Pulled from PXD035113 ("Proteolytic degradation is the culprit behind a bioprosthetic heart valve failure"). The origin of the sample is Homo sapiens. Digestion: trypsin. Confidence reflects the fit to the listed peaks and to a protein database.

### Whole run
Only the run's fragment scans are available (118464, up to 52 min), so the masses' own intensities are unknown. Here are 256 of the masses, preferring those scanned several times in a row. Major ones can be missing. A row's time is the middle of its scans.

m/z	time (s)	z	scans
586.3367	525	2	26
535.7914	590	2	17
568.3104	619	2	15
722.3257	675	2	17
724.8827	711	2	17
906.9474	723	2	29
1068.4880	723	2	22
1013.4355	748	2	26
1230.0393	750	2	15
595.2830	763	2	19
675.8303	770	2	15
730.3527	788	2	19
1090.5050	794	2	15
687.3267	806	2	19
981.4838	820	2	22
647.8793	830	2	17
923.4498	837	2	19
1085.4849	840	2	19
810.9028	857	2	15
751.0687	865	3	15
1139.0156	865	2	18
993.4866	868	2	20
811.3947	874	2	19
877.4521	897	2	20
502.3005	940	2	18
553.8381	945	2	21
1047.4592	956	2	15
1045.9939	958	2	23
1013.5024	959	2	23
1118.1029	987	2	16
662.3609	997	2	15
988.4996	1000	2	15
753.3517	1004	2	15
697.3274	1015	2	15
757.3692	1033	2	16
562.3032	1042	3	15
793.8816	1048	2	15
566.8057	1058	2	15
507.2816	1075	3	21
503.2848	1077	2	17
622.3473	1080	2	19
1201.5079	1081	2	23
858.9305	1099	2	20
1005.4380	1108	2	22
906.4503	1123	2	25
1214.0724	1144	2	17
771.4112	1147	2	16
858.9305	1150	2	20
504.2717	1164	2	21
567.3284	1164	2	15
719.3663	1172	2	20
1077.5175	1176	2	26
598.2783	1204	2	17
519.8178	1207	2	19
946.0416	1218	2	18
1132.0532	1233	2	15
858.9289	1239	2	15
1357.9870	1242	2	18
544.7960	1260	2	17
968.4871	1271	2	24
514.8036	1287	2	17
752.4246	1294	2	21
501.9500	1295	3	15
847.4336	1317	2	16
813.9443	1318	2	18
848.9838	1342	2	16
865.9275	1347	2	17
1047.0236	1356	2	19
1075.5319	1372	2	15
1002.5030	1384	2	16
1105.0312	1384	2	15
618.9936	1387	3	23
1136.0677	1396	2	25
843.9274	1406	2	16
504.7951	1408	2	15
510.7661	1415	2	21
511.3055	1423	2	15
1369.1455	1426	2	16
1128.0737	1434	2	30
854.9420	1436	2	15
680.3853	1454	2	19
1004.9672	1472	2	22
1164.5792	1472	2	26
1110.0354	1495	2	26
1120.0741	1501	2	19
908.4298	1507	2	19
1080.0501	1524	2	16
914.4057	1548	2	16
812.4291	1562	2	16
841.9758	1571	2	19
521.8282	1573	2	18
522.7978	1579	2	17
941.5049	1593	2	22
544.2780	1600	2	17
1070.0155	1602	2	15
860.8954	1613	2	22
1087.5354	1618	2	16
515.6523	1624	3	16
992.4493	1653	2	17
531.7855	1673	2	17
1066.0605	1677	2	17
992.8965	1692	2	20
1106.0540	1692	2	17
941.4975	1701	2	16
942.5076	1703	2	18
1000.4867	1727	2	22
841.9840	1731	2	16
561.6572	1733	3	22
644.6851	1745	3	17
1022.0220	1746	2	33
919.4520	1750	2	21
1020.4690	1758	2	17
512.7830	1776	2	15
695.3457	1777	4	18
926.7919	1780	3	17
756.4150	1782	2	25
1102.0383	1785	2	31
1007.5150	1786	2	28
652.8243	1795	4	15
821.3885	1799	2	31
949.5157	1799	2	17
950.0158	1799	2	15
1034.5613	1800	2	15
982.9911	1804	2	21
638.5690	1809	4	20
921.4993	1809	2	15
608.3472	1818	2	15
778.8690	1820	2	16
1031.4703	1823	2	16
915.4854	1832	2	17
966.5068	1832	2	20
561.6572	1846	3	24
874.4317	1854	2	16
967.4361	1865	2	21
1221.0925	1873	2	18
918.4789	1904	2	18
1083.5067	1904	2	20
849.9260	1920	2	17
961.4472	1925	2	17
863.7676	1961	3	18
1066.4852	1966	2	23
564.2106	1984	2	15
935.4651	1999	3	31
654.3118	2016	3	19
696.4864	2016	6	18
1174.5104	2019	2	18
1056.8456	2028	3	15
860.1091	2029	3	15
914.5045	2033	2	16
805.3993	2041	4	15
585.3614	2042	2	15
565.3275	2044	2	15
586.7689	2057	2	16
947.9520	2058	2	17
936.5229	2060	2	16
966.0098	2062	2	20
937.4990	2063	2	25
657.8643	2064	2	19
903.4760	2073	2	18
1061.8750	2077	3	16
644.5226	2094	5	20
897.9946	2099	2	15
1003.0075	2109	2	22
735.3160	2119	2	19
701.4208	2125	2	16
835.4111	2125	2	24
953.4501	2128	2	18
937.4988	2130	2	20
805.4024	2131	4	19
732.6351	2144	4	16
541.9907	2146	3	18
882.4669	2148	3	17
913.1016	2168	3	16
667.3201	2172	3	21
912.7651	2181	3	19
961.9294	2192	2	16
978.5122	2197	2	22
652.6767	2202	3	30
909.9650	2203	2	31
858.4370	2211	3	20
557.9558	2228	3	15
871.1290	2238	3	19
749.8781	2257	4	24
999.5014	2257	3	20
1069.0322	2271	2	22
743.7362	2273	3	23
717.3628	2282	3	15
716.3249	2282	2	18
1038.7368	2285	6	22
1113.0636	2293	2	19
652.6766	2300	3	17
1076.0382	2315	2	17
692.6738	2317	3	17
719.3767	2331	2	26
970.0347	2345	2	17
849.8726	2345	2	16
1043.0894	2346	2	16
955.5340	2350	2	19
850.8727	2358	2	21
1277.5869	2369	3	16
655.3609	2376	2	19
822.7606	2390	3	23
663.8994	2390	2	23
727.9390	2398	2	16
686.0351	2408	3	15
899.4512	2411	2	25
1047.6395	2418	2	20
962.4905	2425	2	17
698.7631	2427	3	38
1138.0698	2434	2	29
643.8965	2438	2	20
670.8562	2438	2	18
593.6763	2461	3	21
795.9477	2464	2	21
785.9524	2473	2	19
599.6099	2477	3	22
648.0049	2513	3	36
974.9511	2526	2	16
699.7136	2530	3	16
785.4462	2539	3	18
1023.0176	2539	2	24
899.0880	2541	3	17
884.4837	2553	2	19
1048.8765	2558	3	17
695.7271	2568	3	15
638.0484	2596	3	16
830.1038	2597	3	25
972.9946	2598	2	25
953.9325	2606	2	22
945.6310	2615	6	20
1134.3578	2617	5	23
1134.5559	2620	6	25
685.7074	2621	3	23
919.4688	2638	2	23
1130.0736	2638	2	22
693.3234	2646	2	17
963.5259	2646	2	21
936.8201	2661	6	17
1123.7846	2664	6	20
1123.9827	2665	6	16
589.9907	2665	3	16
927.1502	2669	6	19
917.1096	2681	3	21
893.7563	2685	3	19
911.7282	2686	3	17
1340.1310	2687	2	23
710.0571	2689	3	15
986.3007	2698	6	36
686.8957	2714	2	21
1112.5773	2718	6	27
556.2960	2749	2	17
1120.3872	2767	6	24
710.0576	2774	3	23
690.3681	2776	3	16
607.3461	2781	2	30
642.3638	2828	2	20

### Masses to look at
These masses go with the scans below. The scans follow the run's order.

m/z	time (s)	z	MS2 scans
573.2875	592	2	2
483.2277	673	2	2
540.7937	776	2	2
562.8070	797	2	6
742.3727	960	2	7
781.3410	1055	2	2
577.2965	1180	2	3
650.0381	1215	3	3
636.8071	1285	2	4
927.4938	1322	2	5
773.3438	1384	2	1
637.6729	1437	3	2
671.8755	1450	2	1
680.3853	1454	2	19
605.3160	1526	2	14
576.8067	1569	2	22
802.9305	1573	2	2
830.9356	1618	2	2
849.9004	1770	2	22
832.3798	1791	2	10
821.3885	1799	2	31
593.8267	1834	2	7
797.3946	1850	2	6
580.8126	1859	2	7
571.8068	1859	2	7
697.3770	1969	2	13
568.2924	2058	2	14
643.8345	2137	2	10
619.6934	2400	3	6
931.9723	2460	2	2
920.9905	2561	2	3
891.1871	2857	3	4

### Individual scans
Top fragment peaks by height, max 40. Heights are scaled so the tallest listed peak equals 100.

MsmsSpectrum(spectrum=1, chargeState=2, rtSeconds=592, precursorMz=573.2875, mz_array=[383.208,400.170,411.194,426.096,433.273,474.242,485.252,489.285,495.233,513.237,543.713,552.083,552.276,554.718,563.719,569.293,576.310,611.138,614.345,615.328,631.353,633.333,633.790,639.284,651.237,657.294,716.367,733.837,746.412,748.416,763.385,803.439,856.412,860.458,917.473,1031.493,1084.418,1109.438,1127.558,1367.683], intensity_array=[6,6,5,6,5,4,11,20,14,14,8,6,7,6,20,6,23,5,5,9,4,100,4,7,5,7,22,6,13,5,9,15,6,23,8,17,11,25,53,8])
Best hit: not identified

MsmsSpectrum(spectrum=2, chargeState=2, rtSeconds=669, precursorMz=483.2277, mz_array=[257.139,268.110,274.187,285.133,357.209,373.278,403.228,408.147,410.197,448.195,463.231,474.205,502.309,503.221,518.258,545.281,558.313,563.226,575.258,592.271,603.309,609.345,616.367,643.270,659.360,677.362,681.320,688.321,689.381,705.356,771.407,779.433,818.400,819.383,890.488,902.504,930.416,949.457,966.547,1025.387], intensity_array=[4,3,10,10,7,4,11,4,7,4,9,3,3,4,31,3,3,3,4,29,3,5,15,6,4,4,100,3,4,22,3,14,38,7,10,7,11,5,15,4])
Best hit: FHYDEVR (confidence 98%)
Assigned peaks:
- 274.187: y2+
- 403.228: y3+
- 518.258: y4+
- 681.320: y5+
- 285.133: b2+
- 448.195: b3+
- 563.226: b4+
- 257.139: a2+

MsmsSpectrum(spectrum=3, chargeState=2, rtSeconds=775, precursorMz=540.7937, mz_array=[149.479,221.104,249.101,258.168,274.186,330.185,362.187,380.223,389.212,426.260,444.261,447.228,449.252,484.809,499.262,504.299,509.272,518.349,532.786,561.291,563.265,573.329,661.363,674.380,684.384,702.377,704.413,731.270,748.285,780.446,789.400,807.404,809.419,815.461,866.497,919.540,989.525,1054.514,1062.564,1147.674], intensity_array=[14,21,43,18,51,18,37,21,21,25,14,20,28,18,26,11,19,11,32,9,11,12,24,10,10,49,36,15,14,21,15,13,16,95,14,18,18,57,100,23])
Best hit: QHIEAIDVR (confidence 99%)
Assigned peaks:
- 274.186: y2+
- 389.212: y3+
- 573.329: y5+
- 702.377: y6+
- 815.461: y7+
- 807.404: b7+
- 249.101: b2-NH3+
- 362.187: b3-NH3+

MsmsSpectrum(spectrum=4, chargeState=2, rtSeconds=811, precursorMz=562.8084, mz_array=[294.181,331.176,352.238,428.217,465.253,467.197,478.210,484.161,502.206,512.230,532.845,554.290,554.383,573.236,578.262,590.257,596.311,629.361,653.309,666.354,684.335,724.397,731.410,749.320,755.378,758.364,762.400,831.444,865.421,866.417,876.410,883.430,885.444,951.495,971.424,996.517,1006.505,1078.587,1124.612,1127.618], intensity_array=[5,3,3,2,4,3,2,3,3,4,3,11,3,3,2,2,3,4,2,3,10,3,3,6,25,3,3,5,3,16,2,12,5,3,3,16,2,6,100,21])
Best hit: KIQASTMAFK (confidence 99%)
Assigned peaks:
- 294.181: y2+
- 684.335: y6+
- 755.378: y7+
- 883.430: y8+
- 996.517: y9+
- 629.361: b6+
- 831.444: b8+
- 865.421: y8-H2O+
- 866.417: y8-NH3+
- 352.238: b3-H2O+
- 554.290: precursor-NH3++
- 1124.612: precursor+

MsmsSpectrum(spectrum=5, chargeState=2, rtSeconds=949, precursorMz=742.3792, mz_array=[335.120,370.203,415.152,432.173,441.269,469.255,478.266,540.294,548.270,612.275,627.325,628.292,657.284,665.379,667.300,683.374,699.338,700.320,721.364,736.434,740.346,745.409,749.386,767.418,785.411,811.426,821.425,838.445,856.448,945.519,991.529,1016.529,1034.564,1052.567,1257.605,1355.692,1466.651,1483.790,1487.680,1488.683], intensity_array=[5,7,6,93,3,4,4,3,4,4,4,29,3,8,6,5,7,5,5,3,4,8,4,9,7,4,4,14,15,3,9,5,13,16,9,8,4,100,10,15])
Best hit: VQAAVGTSAAPVPSDN (confidence 75%)
Assigned peaks:
- 335.120: y3+
- 432.173: y4+
- 628.292: y6+
- 699.338: y7+
- 370.203: b4+
- 785.411: b9+
- 856.448: b10+
- 1052.567: b12+
- 415.152: y4-NH3+
- 767.418: b9-H2O+
- 838.445: b10-H2O+
- 1034.564: b12-H2O+

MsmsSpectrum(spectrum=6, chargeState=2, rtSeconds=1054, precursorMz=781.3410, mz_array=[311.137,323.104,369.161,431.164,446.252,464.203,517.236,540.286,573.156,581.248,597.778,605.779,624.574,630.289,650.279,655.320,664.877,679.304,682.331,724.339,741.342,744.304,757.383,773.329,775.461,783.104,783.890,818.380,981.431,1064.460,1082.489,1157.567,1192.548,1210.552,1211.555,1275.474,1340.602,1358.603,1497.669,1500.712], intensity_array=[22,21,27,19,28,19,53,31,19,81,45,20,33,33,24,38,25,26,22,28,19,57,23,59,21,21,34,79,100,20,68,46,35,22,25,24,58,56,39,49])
Best hit: GFM[Oxidation]QTYYDDHLR (confidence 99%)
Assigned peaks:
- 540.286: y4+
- 655.320: y5+
- 818.380: y6+
- 981.431: y7+
- 1082.489: y8+
- 1210.552: y9+
- 605.779: y9++
- 679.304: y10++
- 581.248: b5+
- 744.304: b6+
- 1064.460: y8-H2O+
- 1192.548: y9-H2O+
- 1211.555: y9+ isotope

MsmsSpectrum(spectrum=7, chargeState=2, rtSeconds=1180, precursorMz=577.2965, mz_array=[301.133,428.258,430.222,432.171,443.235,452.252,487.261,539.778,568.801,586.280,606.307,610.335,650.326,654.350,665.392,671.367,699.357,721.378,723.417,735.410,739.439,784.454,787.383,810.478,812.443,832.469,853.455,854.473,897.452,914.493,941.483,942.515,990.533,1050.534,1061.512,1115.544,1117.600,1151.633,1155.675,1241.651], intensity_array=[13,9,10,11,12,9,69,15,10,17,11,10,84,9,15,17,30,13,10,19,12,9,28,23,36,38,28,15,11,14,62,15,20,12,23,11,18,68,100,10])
Best hit: YHMLLGTYR (confidence 90%)
Assigned peaks:
- 853.455: y7+
- 990.533: y8+
- 301.133: b2+
- 432.171: b3+
Probably mixed in: WRENLLEHYGGTPR, 3+, precursor 576.63. Ions: y5+ 487.261, y6+ 650.326, b5+ 699.357, y7+ 787.383, b6+ 812.443, b7+ 941.483

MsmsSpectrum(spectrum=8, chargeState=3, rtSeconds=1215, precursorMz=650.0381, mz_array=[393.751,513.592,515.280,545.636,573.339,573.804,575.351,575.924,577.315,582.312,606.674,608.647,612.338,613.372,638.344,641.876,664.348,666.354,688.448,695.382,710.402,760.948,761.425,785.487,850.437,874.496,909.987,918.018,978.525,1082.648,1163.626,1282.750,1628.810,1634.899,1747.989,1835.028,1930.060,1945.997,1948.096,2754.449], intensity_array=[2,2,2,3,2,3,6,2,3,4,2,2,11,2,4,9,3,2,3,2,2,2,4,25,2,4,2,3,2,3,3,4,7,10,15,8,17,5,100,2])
Best hit: LSINTHPSQK[Carbamidomethyl]PLSITVR (confidence 75%)
Assigned peaks:
- 575.351: y5+
- 688.448: y6+
- 785.487: y7+
- 1282.750: y11+
- 641.876: y11++
- 710.402: y12++
- 1634.899: y14+
- 545.636: y14+++
- 1747.989: y15+
- 874.496: y15++
- 1835.028: y16+
- 918.018: y16++
- 666.354: b6+
- 850.437: b8+
- 1163.626: b10+
- 582.312: b10++
- 573.804: b10-NH3++
- 1948.096: precursor+

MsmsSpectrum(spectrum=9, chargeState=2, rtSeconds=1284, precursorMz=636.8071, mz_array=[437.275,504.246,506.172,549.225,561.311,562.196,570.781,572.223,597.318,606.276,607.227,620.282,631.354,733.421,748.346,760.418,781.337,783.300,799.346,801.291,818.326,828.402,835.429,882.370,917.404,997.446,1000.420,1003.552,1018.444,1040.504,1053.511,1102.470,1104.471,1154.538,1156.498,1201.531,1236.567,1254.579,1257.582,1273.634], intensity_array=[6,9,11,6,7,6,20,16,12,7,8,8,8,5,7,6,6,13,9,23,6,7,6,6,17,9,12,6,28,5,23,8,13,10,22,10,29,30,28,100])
Best hit: VKYSGSKTDSSN (confidence 90%)
Assigned peaks:
- 882.370: y9+
- 1053.511: b10+
- 570.781: b11++
- 506.172: y5-NH3+
- 1156.498: y11-NH3+

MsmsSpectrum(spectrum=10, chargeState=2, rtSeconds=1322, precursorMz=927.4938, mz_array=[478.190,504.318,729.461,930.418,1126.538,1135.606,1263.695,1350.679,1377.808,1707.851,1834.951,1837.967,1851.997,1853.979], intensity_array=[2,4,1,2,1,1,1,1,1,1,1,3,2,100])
Best hit: FTNDIKDAGYPKPIFK (confidence 90%)
Assigned peaks:
- 504.318: y4+
- 729.461: y6+
- 1135.606: y10+
- 1263.695: y11+
- 478.190: b4+
- 1350.679: b12+
- 1707.851: b15+
- 1853.979: precursor+

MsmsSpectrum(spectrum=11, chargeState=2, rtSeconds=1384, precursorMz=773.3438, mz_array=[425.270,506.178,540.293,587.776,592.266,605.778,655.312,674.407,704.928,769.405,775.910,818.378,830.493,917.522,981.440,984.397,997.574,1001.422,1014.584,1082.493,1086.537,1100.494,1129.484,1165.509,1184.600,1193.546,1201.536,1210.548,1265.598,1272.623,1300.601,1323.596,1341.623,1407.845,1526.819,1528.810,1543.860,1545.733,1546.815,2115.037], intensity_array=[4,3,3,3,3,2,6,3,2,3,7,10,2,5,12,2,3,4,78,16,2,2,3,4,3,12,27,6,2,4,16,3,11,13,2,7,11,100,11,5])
Compared with scan 6, the neutral mass is about 15.99 Da lighter. Shared peaks include scan 6's y4+, y5+, y6+, y7+, y8+, y9+ and y9++.
Best hit: GFMQTYYDDHLR (confidence 99%)
Assigned peaks:
- 540.293: y4+
- 655.312: y5+
- 818.378: y6+
- 981.440: y7+
- 1082.493: y8+
- 1210.548: y9+
- 605.778: y9++
- 1323.596: y10-H2O+
Probably mixed in: VTTVASHTSDSDVPSGVTEVVVK, 3+, precursor 772.06. Ions: y6+ 674.407, y8+ 830.493, y10+ 1014.584, b12+ 1201.536, b13+ 1300.601

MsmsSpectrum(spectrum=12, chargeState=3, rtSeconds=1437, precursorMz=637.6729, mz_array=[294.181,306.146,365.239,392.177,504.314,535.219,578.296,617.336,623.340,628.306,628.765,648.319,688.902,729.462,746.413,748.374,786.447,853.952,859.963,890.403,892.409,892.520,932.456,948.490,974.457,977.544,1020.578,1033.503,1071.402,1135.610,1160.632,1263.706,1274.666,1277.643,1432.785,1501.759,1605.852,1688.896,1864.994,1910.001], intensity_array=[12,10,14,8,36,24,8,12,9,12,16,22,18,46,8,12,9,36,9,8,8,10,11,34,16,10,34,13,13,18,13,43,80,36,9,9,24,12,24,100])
Compared with scan 10, the neutral mass is about 57.02 Da heavier. Shared peaks include scan 10's y4+, y6+, y10+ and y11+. Moved by the same mass: that scan's b4+ to 535.219.
Best hit: [Carbamidomethyl]-FTNDIKDAGYPKPIFK (confidence 85%)
Assigned peaks:
- 294.181: y2+
- 504.314: y4+
- 729.462: y6+
- 365.239: y6++
- 892.520: y7+
- 1020.578: y9+
- 1135.610: y10+
- 1263.706: y11+
- 688.902: y12++
- 746.413: y13++
- 1605.852: y14+
- 853.952: y15++
- 306.146: b2+
- 535.219: b4+
- 1688.896: y15-H2O+

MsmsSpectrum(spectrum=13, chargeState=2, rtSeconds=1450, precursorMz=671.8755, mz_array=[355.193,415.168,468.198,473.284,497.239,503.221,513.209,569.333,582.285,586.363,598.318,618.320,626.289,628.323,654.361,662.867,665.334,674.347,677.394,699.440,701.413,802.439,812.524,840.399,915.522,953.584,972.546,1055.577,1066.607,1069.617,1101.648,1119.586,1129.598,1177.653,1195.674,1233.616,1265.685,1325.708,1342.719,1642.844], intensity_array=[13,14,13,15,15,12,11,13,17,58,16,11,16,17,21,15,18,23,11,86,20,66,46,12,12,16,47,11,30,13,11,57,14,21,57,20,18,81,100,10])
Best hit: FQ[Ammonia-loss]NSAILTIQPK (confidence 25%) / FQN[Ammonia-loss]SAILTIQPK (confidence 15%)
Positional isomers that this scan does not fully resolve.
Assigned peaks, assuming the first:
- 586.363: y5+
- 699.440: y6+
- 812.524: y7+
- 1195.674: y11+
- 355.193: y3-NH3+
- 569.333: y5-NH3+
- 953.584: y9-NH3+
- 1066.607: y10-H2O+
- 1177.653: y11-H2O+
- 513.209: b5-H2O+
- 626.289: b6-H2O+
- 662.867: precursor-H2O++

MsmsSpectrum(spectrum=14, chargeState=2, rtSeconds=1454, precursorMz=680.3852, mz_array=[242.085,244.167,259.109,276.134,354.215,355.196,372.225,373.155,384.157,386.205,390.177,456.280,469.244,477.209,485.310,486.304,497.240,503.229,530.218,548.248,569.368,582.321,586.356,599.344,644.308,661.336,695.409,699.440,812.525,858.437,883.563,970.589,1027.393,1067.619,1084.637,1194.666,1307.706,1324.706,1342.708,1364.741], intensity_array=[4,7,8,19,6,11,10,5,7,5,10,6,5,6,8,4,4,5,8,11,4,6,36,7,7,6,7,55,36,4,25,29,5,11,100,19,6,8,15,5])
Best hit: FQNSAILTIQPK (confidence 99%)
Assigned peaks:
- 244.167: y2+
- 372.225: y3+
- 485.310: y4+
- 586.356: y5+
- 699.440: y6+
- 812.525: y7+
- 883.563: y8+
- 970.589: y9+
- 1084.637: y10+
- 276.134: b2+
- 390.177: b3+
- 477.209: b4+
- 548.248: b5+
- 661.336: b6+
- 354.215: y3-H2O+
- 355.196: y3-NH3+
- 1067.619: y10-NH3+
- 259.109: b2-NH3+
- 373.155: b3-NH3+
- 644.308: b6-NH3+
- 858.437: b8-NH3+
- 386.205: internal NSAI
- 456.280: internal LTIQ

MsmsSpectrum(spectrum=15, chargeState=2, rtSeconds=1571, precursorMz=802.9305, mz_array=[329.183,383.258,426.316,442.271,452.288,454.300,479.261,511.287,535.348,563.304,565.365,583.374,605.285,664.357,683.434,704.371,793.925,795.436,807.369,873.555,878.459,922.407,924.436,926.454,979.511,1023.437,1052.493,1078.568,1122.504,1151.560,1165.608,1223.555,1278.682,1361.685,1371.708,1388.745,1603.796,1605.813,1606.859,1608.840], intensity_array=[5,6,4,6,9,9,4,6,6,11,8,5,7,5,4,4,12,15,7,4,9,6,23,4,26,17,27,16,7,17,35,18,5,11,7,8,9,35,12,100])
Best hit: QVLLVGAPTYDDVSK (confidence 90%)
Assigned peaks:
- 924.436: y8+
- 1052.493: y10+
- 1151.560: y11+
- 454.300: b4+
- 1371.708: b13+
- 793.925: precursor-H2O++

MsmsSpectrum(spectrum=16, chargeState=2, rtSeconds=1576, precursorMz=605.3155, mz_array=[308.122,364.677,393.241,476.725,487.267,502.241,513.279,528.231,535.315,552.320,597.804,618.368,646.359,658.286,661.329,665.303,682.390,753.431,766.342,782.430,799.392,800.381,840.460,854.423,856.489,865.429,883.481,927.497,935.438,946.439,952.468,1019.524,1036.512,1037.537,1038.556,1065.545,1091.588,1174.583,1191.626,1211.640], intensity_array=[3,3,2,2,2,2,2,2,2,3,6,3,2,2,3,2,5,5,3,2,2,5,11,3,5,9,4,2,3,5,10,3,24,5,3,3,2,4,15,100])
Best hit: [Carbamidomethyl]-QPSSAFAAFVK (confidence 35%)
Assigned peaks:
- 535.315: y5+
- 682.390: y6+
- 753.431: y7+
- 840.460: y8+
- 927.497: y9+
- 528.231: b5+
- 658.286: b6-NH3+
- 946.439: b9-H2O+

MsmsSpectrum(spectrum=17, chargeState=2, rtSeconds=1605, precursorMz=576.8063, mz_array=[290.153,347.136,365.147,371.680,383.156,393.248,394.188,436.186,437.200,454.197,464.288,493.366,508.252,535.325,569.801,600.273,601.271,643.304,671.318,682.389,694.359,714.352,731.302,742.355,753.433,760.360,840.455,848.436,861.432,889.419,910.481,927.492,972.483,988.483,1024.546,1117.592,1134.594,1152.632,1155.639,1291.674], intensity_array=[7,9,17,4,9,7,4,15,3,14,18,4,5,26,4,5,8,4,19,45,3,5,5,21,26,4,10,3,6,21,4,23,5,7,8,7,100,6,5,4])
Best hit: QPSSAFAAFVK (confidence 99%)
Assigned peaks:
- 393.248: y3+
- 464.288: y4+
- 535.325: y5+
- 682.389: y6+
- 753.433: y7+
- 840.455: y8+
- 927.492: y9+
- 1024.546: y10+
- 760.360: b8+
- 910.481: y9-NH3+
- 383.156: b4-NH3+
- 454.197: b5-NH3+
- 600.273: b6-H2O+
- 601.271: b6-NH3+
- 671.318: b7-H2O+
- 742.355: b8-H2O+
- 889.419: b9-H2O+
- 988.483: b10-H2O+

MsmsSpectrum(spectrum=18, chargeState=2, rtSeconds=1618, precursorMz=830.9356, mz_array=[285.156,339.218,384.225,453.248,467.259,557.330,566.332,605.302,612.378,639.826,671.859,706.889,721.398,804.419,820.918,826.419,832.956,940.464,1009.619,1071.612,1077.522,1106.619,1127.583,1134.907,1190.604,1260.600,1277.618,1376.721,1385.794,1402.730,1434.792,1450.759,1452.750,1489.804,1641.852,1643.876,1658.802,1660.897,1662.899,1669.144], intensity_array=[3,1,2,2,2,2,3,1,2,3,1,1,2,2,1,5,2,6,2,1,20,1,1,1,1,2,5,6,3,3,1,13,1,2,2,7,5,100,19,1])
Best hit: GNLVSIHNFNINYR (confidence 90%)
Assigned peaks:
- 826.419: y6+
- 940.464: y7+
- 1077.522: y8+
- 1190.604: y9+
- 1376.721: y11+
- 1489.804: y12+
- 285.156: b3+
- 384.225: b4+
- 721.398: b7+
- 1260.600: y10-NH3+
- 453.248: b5-H2O+
- 566.332: b6-H2O+

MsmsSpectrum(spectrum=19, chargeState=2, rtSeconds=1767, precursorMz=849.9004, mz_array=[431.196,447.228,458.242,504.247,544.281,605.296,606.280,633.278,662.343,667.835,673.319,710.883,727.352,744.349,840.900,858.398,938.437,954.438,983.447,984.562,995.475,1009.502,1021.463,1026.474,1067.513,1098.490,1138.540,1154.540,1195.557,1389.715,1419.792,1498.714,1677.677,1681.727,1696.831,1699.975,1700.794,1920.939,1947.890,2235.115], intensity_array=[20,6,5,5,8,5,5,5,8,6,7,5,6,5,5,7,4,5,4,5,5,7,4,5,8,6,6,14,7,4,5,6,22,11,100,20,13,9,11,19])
Best hit: AGDFLEANYM[Carbamidomethyl]NLQR (confidence 30%)
Assigned peaks:
- 995.475: y7+
- 1195.557: y9+
- 504.247: b5+
- 633.278: b6+
- 605.296: a6+
- 840.900: precursor-H2O++

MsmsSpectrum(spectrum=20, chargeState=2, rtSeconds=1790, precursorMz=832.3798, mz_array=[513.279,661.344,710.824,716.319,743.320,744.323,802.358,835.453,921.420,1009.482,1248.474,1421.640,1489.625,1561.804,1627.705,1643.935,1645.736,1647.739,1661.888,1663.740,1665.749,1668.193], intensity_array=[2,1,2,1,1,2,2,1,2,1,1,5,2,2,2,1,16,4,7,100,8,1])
Best hit: AGDFLEANYMNLQR + a sodium ion in place of a proton (+21.982 Da) (site open) (confidence 40%)
Assigned peaks:
- 661.344: y5+
- 1009.482: y8+
- 1248.474: b11+
- 1489.625: b13+
- 513.279: y4-NH3+
- 921.420: y7-NH3+
- 1663.740: precursor+

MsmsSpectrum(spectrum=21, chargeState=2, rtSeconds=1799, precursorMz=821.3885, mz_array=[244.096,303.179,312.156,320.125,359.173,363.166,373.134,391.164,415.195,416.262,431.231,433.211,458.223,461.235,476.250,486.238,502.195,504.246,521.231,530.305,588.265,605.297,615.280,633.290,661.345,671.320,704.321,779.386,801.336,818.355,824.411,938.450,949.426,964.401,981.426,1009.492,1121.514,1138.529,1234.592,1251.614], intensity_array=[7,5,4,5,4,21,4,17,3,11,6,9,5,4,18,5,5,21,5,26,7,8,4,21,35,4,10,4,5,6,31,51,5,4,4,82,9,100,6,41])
Best hit: AGDFLEANYMNLQR (confidence 99%)
Assigned peaks:
- 303.179: y2+
- 416.262: y3+
- 530.305: y4+
- 661.345: y5+
- 824.411: y6+
- 938.450: y7+
- 1009.492: y8+
- 1138.529: y9+
- 1251.614: y10+
- 244.096: b3+
- 391.164: b4+
- 504.246: b5+
- 633.290: b6+
- 704.321: b7+
- 818.355: b8+
- 981.426: b9+
- 1121.514: y9-NH3+
- 1234.592: y10-NH3+
- 486.238: b5-H2O+
- 615.280: b6-H2O+
- 801.336: b8-NH3+
- 964.401: b9-NH3+
- 363.166: a4+
- 476.250: a5+
- 605.297: a6+
- 320.125: internal GDF
- 359.173: internal MNL
- 433.211: internal GDFL

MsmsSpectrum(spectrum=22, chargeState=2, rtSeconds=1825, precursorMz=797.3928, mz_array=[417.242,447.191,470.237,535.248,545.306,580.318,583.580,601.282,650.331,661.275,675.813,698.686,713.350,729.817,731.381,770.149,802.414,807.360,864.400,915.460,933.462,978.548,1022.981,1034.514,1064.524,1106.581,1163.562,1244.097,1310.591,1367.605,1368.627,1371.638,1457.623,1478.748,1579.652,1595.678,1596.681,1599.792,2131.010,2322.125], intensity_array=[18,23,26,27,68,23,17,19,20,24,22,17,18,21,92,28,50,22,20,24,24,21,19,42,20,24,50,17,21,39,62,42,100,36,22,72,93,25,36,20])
Best hit: LLGM[Oxidation]ETMAWQEIR (confidence 99%)
Assigned peaks:
- 417.242: y3+
- 545.306: y4+
- 731.381: y5+
- 802.414: y6+
- 933.462: y7+
- 1034.514: y8+
- 1163.562: y9+
- 1310.591: y10+
- 1367.605: y11+
- 915.460: y7-H2O+
- 447.191: internal LGM[Oxidation]E

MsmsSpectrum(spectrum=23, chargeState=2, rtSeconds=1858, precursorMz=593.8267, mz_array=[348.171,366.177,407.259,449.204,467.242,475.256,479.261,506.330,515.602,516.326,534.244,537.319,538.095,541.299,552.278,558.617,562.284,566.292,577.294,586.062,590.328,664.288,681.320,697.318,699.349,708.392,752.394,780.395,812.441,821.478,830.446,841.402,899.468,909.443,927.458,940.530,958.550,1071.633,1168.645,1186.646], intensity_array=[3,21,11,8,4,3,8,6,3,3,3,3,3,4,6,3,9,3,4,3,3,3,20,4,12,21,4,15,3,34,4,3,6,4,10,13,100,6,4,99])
Best hit: DLHLSDVFLK (confidence 99%)
Assigned peaks:
- 407.259: y3+
- 506.330: y4+
- 708.392: y6+
- 821.478: y7+
- 1071.633: y9+
- 366.177: b3+
- 479.261: b4+
- 566.292: b5+
- 681.320: b6+
- 780.395: b7+
- 927.458: b8+
- 940.530: y8-H2O+
- 348.171: b3-H2O+
- 909.443: b8-H2O+
- 752.394: a7+
- 899.468: a8+
- 1186.646: precursor+
- 449.204: internal SDVF
- 475.256: internal DVFL

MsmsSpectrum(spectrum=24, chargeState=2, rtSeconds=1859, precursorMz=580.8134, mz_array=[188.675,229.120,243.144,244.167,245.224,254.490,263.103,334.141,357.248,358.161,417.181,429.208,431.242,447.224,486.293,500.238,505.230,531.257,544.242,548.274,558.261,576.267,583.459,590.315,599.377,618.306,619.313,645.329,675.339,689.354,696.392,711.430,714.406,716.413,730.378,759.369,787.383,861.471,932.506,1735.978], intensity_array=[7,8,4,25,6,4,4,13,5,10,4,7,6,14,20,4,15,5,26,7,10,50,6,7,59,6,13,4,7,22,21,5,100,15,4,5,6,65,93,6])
Best hit: EVAFDLEIPK (confidence 99%)
Assigned peaks:
- 244.167: y2+
- 357.248: y3+
- 486.293: y4+
- 599.377: y5+
- 714.406: y6+
- 861.471: y7+
- 431.242: y7++
- 932.506: y8+
- 229.120: b2+
- 447.224: b4+
- 675.339: b6+
- 696.392: y6-H2O+
- 429.208: b4-H2O+
- 544.242: b5-H2O+
- 263.103: internal FD
- 334.141: internal AFD
- 358.161: internal DLE
- 505.230: internal FDLE

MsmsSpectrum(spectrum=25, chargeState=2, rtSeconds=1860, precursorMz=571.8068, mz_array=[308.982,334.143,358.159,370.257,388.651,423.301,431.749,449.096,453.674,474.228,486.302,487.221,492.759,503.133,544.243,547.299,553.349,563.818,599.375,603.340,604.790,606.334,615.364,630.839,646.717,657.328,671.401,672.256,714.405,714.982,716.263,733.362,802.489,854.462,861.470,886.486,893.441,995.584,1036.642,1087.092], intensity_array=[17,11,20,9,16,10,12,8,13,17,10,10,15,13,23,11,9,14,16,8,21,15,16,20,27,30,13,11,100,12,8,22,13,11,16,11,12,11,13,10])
Best hit: E[Dehydrated]VAFDLEIPK (confidence 40%)
Assigned peaks:
- 599.375: y5+
- 714.405: y6+
- 861.470: y7+
- 544.243: b5+
- 657.328: b6+
- 334.143: internal AFD
- 358.159: internal DLE

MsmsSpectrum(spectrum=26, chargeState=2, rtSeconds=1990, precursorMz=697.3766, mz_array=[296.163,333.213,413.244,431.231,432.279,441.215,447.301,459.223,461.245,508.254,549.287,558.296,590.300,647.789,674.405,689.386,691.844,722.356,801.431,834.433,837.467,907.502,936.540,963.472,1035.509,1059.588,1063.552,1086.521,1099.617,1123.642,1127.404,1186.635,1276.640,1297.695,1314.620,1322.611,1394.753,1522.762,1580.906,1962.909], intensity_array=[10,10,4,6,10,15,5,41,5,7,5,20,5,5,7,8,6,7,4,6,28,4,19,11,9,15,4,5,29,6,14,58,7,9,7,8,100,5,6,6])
Best hit: no peptide assigned

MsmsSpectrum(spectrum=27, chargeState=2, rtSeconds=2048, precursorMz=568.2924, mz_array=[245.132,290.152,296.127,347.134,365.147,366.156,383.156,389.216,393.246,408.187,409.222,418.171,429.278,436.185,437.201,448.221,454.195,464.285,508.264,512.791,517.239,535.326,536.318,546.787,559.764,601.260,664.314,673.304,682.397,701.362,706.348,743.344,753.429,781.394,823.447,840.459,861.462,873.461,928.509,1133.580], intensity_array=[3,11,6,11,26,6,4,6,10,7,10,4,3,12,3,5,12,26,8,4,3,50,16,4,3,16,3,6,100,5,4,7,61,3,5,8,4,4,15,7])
Compared with scan 17, this peptide measures about 17.03 Da lighter. The peaks in common include that scan's y3+, y4+, y5+, y6+, y7+ and y8+. Moved by the same mass: that scan's b8+ to 743.344.
Best hit: [Gln->pyro-Glu]-QPSSAFAAFVK (confidence 99%)
Assigned peaks:
- 393.246: y3+
- 464.285: y4+
- 535.326: y5+
- 682.397: y6+
- 753.429: y7+
- 840.459: y8+
- 296.127: b3+
- 383.156: b4+
- 454.195: b5+
- 601.260: b6+
- 743.344: b8+
- 823.447: y8-NH3+
- 365.147: b4-H2O+
- 436.185: b5-H2O+
- 290.152: internal AFA
- 389.216: internal AAFV

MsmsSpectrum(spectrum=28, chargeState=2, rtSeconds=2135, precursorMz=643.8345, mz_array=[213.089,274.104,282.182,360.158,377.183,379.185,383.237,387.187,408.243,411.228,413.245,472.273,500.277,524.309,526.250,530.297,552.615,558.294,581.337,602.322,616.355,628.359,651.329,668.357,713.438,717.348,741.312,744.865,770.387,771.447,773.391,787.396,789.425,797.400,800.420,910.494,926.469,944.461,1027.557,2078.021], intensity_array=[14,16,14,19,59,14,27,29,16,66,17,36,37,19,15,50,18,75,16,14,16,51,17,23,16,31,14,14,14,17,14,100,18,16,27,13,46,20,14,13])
Best hit: ISEGLPALEFPN (confidence 80%)
Assigned peaks:
- 377.183: y3+
- 787.396: y7+
- 387.187: b4+
- 500.277: b5+
- 668.357: b7+
- 910.494: b9+
- 213.089: y2-NH3+
- 360.158: y3-NH3+
- 770.387: y7-NH3+
- 274.104: internal SEG
- 282.182: internal LPA
- 558.294: internal PALEF

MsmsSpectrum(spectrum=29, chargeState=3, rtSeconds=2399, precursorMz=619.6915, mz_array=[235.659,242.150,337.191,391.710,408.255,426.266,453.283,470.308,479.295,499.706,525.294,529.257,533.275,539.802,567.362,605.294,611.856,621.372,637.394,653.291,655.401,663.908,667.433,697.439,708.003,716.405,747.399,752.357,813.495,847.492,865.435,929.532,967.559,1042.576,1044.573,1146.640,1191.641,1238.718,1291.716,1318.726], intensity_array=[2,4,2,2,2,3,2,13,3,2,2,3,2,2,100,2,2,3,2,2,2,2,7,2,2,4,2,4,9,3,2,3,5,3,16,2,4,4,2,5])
Best hit: ALLQLKDFDFVPPVVR (confidence 90%)
Assigned peaks:
- 470.308: y4+
- 235.659: y4++
- 567.362: y5+
- 813.495: y7+
- 1318.726: y11+
- 716.405: y12++
- 426.266: b4+
- 929.532: b8+
- 1044.573: b9+
- 1191.641: b10+
- 453.283: y4-NH3+
- 408.255: b4-H2O+
- 242.150: internal LQ

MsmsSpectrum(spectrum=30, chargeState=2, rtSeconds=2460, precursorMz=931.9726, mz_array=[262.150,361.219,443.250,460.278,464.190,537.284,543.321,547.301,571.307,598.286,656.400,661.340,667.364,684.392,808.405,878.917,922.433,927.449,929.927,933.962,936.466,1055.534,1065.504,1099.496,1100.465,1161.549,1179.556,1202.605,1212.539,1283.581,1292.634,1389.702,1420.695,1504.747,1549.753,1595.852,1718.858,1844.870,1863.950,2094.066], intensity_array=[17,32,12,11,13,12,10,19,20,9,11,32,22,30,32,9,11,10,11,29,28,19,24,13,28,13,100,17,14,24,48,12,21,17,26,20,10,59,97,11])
Best hit: SLLEQLNEQFNWVSR (confidence 99%)
Assigned peaks:
- 262.150: y2+
- 361.219: y3+
- 547.301: y4+
- 661.340: y5+
- 808.405: y6+
- 936.466: y7+
- 1065.504: y8+
- 1179.556: y9+
- 1292.634: y10+
- 1420.695: y11+
- 443.250: b4+
- 571.307: b5+
- 684.392: b6+
- 1055.534: b9+
- 1202.605: b10+
- 1161.549: y9-H2O+
- 667.364: b6-NH3+
- 656.400: a6+

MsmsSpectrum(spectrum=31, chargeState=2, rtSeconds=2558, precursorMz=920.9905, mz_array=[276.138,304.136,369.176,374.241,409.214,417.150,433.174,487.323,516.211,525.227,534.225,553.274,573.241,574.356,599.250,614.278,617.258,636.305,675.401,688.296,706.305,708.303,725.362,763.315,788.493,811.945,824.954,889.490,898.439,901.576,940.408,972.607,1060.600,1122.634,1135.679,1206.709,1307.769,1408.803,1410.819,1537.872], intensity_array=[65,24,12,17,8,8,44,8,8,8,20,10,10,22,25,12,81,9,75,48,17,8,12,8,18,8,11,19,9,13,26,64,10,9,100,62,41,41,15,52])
Best hit: [Carbamidomethyl]-M[Oxidation]VETTAYALLTSLNLK (confidence 75%)
Assigned peaks:
- 374.241: y3+
- 487.323: y4+
- 574.356: y5+
- 675.401: y6+
- 788.493: y7+
- 901.576: y8+
- 972.607: y9+
- 1135.679: y10+
- 1206.709: y11+
- 1307.769: y12+
- 1408.803: y13+
- 1537.872: y14+
- 304.136: b2+
- 433.174: b3+
- 534.225: b4+
- 706.305: b6+
- 940.408: b8+
- 369.176: b3-CH4SO+
- 516.211: b4-H2O+
- 617.258: b5-H2O+
- 688.296: b6-H2O+
- 276.138: a2+

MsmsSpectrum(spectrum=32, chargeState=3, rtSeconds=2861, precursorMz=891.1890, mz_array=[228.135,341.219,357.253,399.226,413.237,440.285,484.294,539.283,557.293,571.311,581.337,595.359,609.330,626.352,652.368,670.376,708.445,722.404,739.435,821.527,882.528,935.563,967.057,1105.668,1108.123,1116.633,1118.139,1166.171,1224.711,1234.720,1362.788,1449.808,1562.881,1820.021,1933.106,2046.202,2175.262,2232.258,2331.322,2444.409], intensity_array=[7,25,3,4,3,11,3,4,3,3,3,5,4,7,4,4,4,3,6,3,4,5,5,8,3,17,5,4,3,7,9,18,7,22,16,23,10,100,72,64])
Best hit: [Carbamidomethyl]-GLLVGEILSAVLSQEGINILTHLPK (confidence 65%)
Assigned peaks:
- 357.253: y3+
- 595.359: y5+
- 708.445: y6+
- 821.527: y7+
- 935.563: y8+
- 1105.668: y10+
- 1234.720: y11+
- 1362.788: y12+
- 1449.808: y13+
- 1562.881: y14+
- 1820.021: y17+
- 1933.106: y18+
- 967.057: y18++
- 2046.202: y19+
- 2175.262: y20+
- 2232.258: y21+
- 1116.633: y21++
- 2331.322: y22+
- 1166.171: y22++
- 2444.409: y23+
- 228.135: b2+
- 341.219: b3+
- 440.285: b4+
- 626.352: b6+
- 739.435: b7+
- 1108.123: y21-NH3++
- 399.226: internal LVGE
- 413.237: internal GEIL

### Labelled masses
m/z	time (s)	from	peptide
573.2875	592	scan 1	no label
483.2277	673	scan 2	FHYDEVR
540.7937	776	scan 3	QHIEAIDVR
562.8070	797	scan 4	KIQASTMAFK
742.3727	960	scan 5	VQAAVGTSAAPVPSDN (uncertain)
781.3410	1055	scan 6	GFM[Oxidation]QTYYDDHLR
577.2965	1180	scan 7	YHMLLGTYR
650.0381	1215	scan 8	LSINTHPSQK[Carbamidomethyl]PLSITVR (uncertain)
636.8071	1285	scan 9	VKYSGSKTDSSN
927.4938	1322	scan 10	FTNDIKDAGYPKPIFK
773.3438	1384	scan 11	GFMQTYYDDHLR
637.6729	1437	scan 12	[Carbamidomethyl]-FTNDIKDAGYPKPIFK
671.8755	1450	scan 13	FQ[Ammonia-loss]NSAILTIQPK (only a guess)
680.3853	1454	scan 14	FQNSAILTIQPK
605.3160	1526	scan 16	[Carbamidomethyl]-QPSSAFAAFVK (only a guess)
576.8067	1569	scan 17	QPSSAFAAFVK
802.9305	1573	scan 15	QVLLVGAPTYDDVSK
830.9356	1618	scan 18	GNLVSIHNFNINYR
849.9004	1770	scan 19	AGDFLEANYM[Carbamidomethyl]NLQR (only a guess)
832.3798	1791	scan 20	AGDFLEANYMNLQR with a sodium ion in place of a proton (+21.982 Da); the site is not settled (only a guess)
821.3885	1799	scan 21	AGDFLEANYMNLQR
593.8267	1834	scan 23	DLHLSDVFLK
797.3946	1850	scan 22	LLGM[Oxidation]ETMAWQEIR
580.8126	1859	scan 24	EVAFDLEIPK
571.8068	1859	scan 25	E[Dehydrated]VAFDLEIPK (only a guess)
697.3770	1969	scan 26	no label
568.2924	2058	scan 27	[Gln->pyro-Glu]-QPSSAFAAFVK
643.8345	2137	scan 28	ISEGLPALEFPN (uncertain)
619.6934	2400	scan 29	ALLQLKDFDFVPPVVR
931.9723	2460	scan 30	SLLEQLNEQFNWVSR
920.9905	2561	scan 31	[Carbamidomethyl]-M[Oxidation]VETTAYALLTSLNLK (uncertain)
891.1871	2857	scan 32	[Carbamidomethyl]-GLLVGEILSAVLSQEGINILTHLPK (uncertain)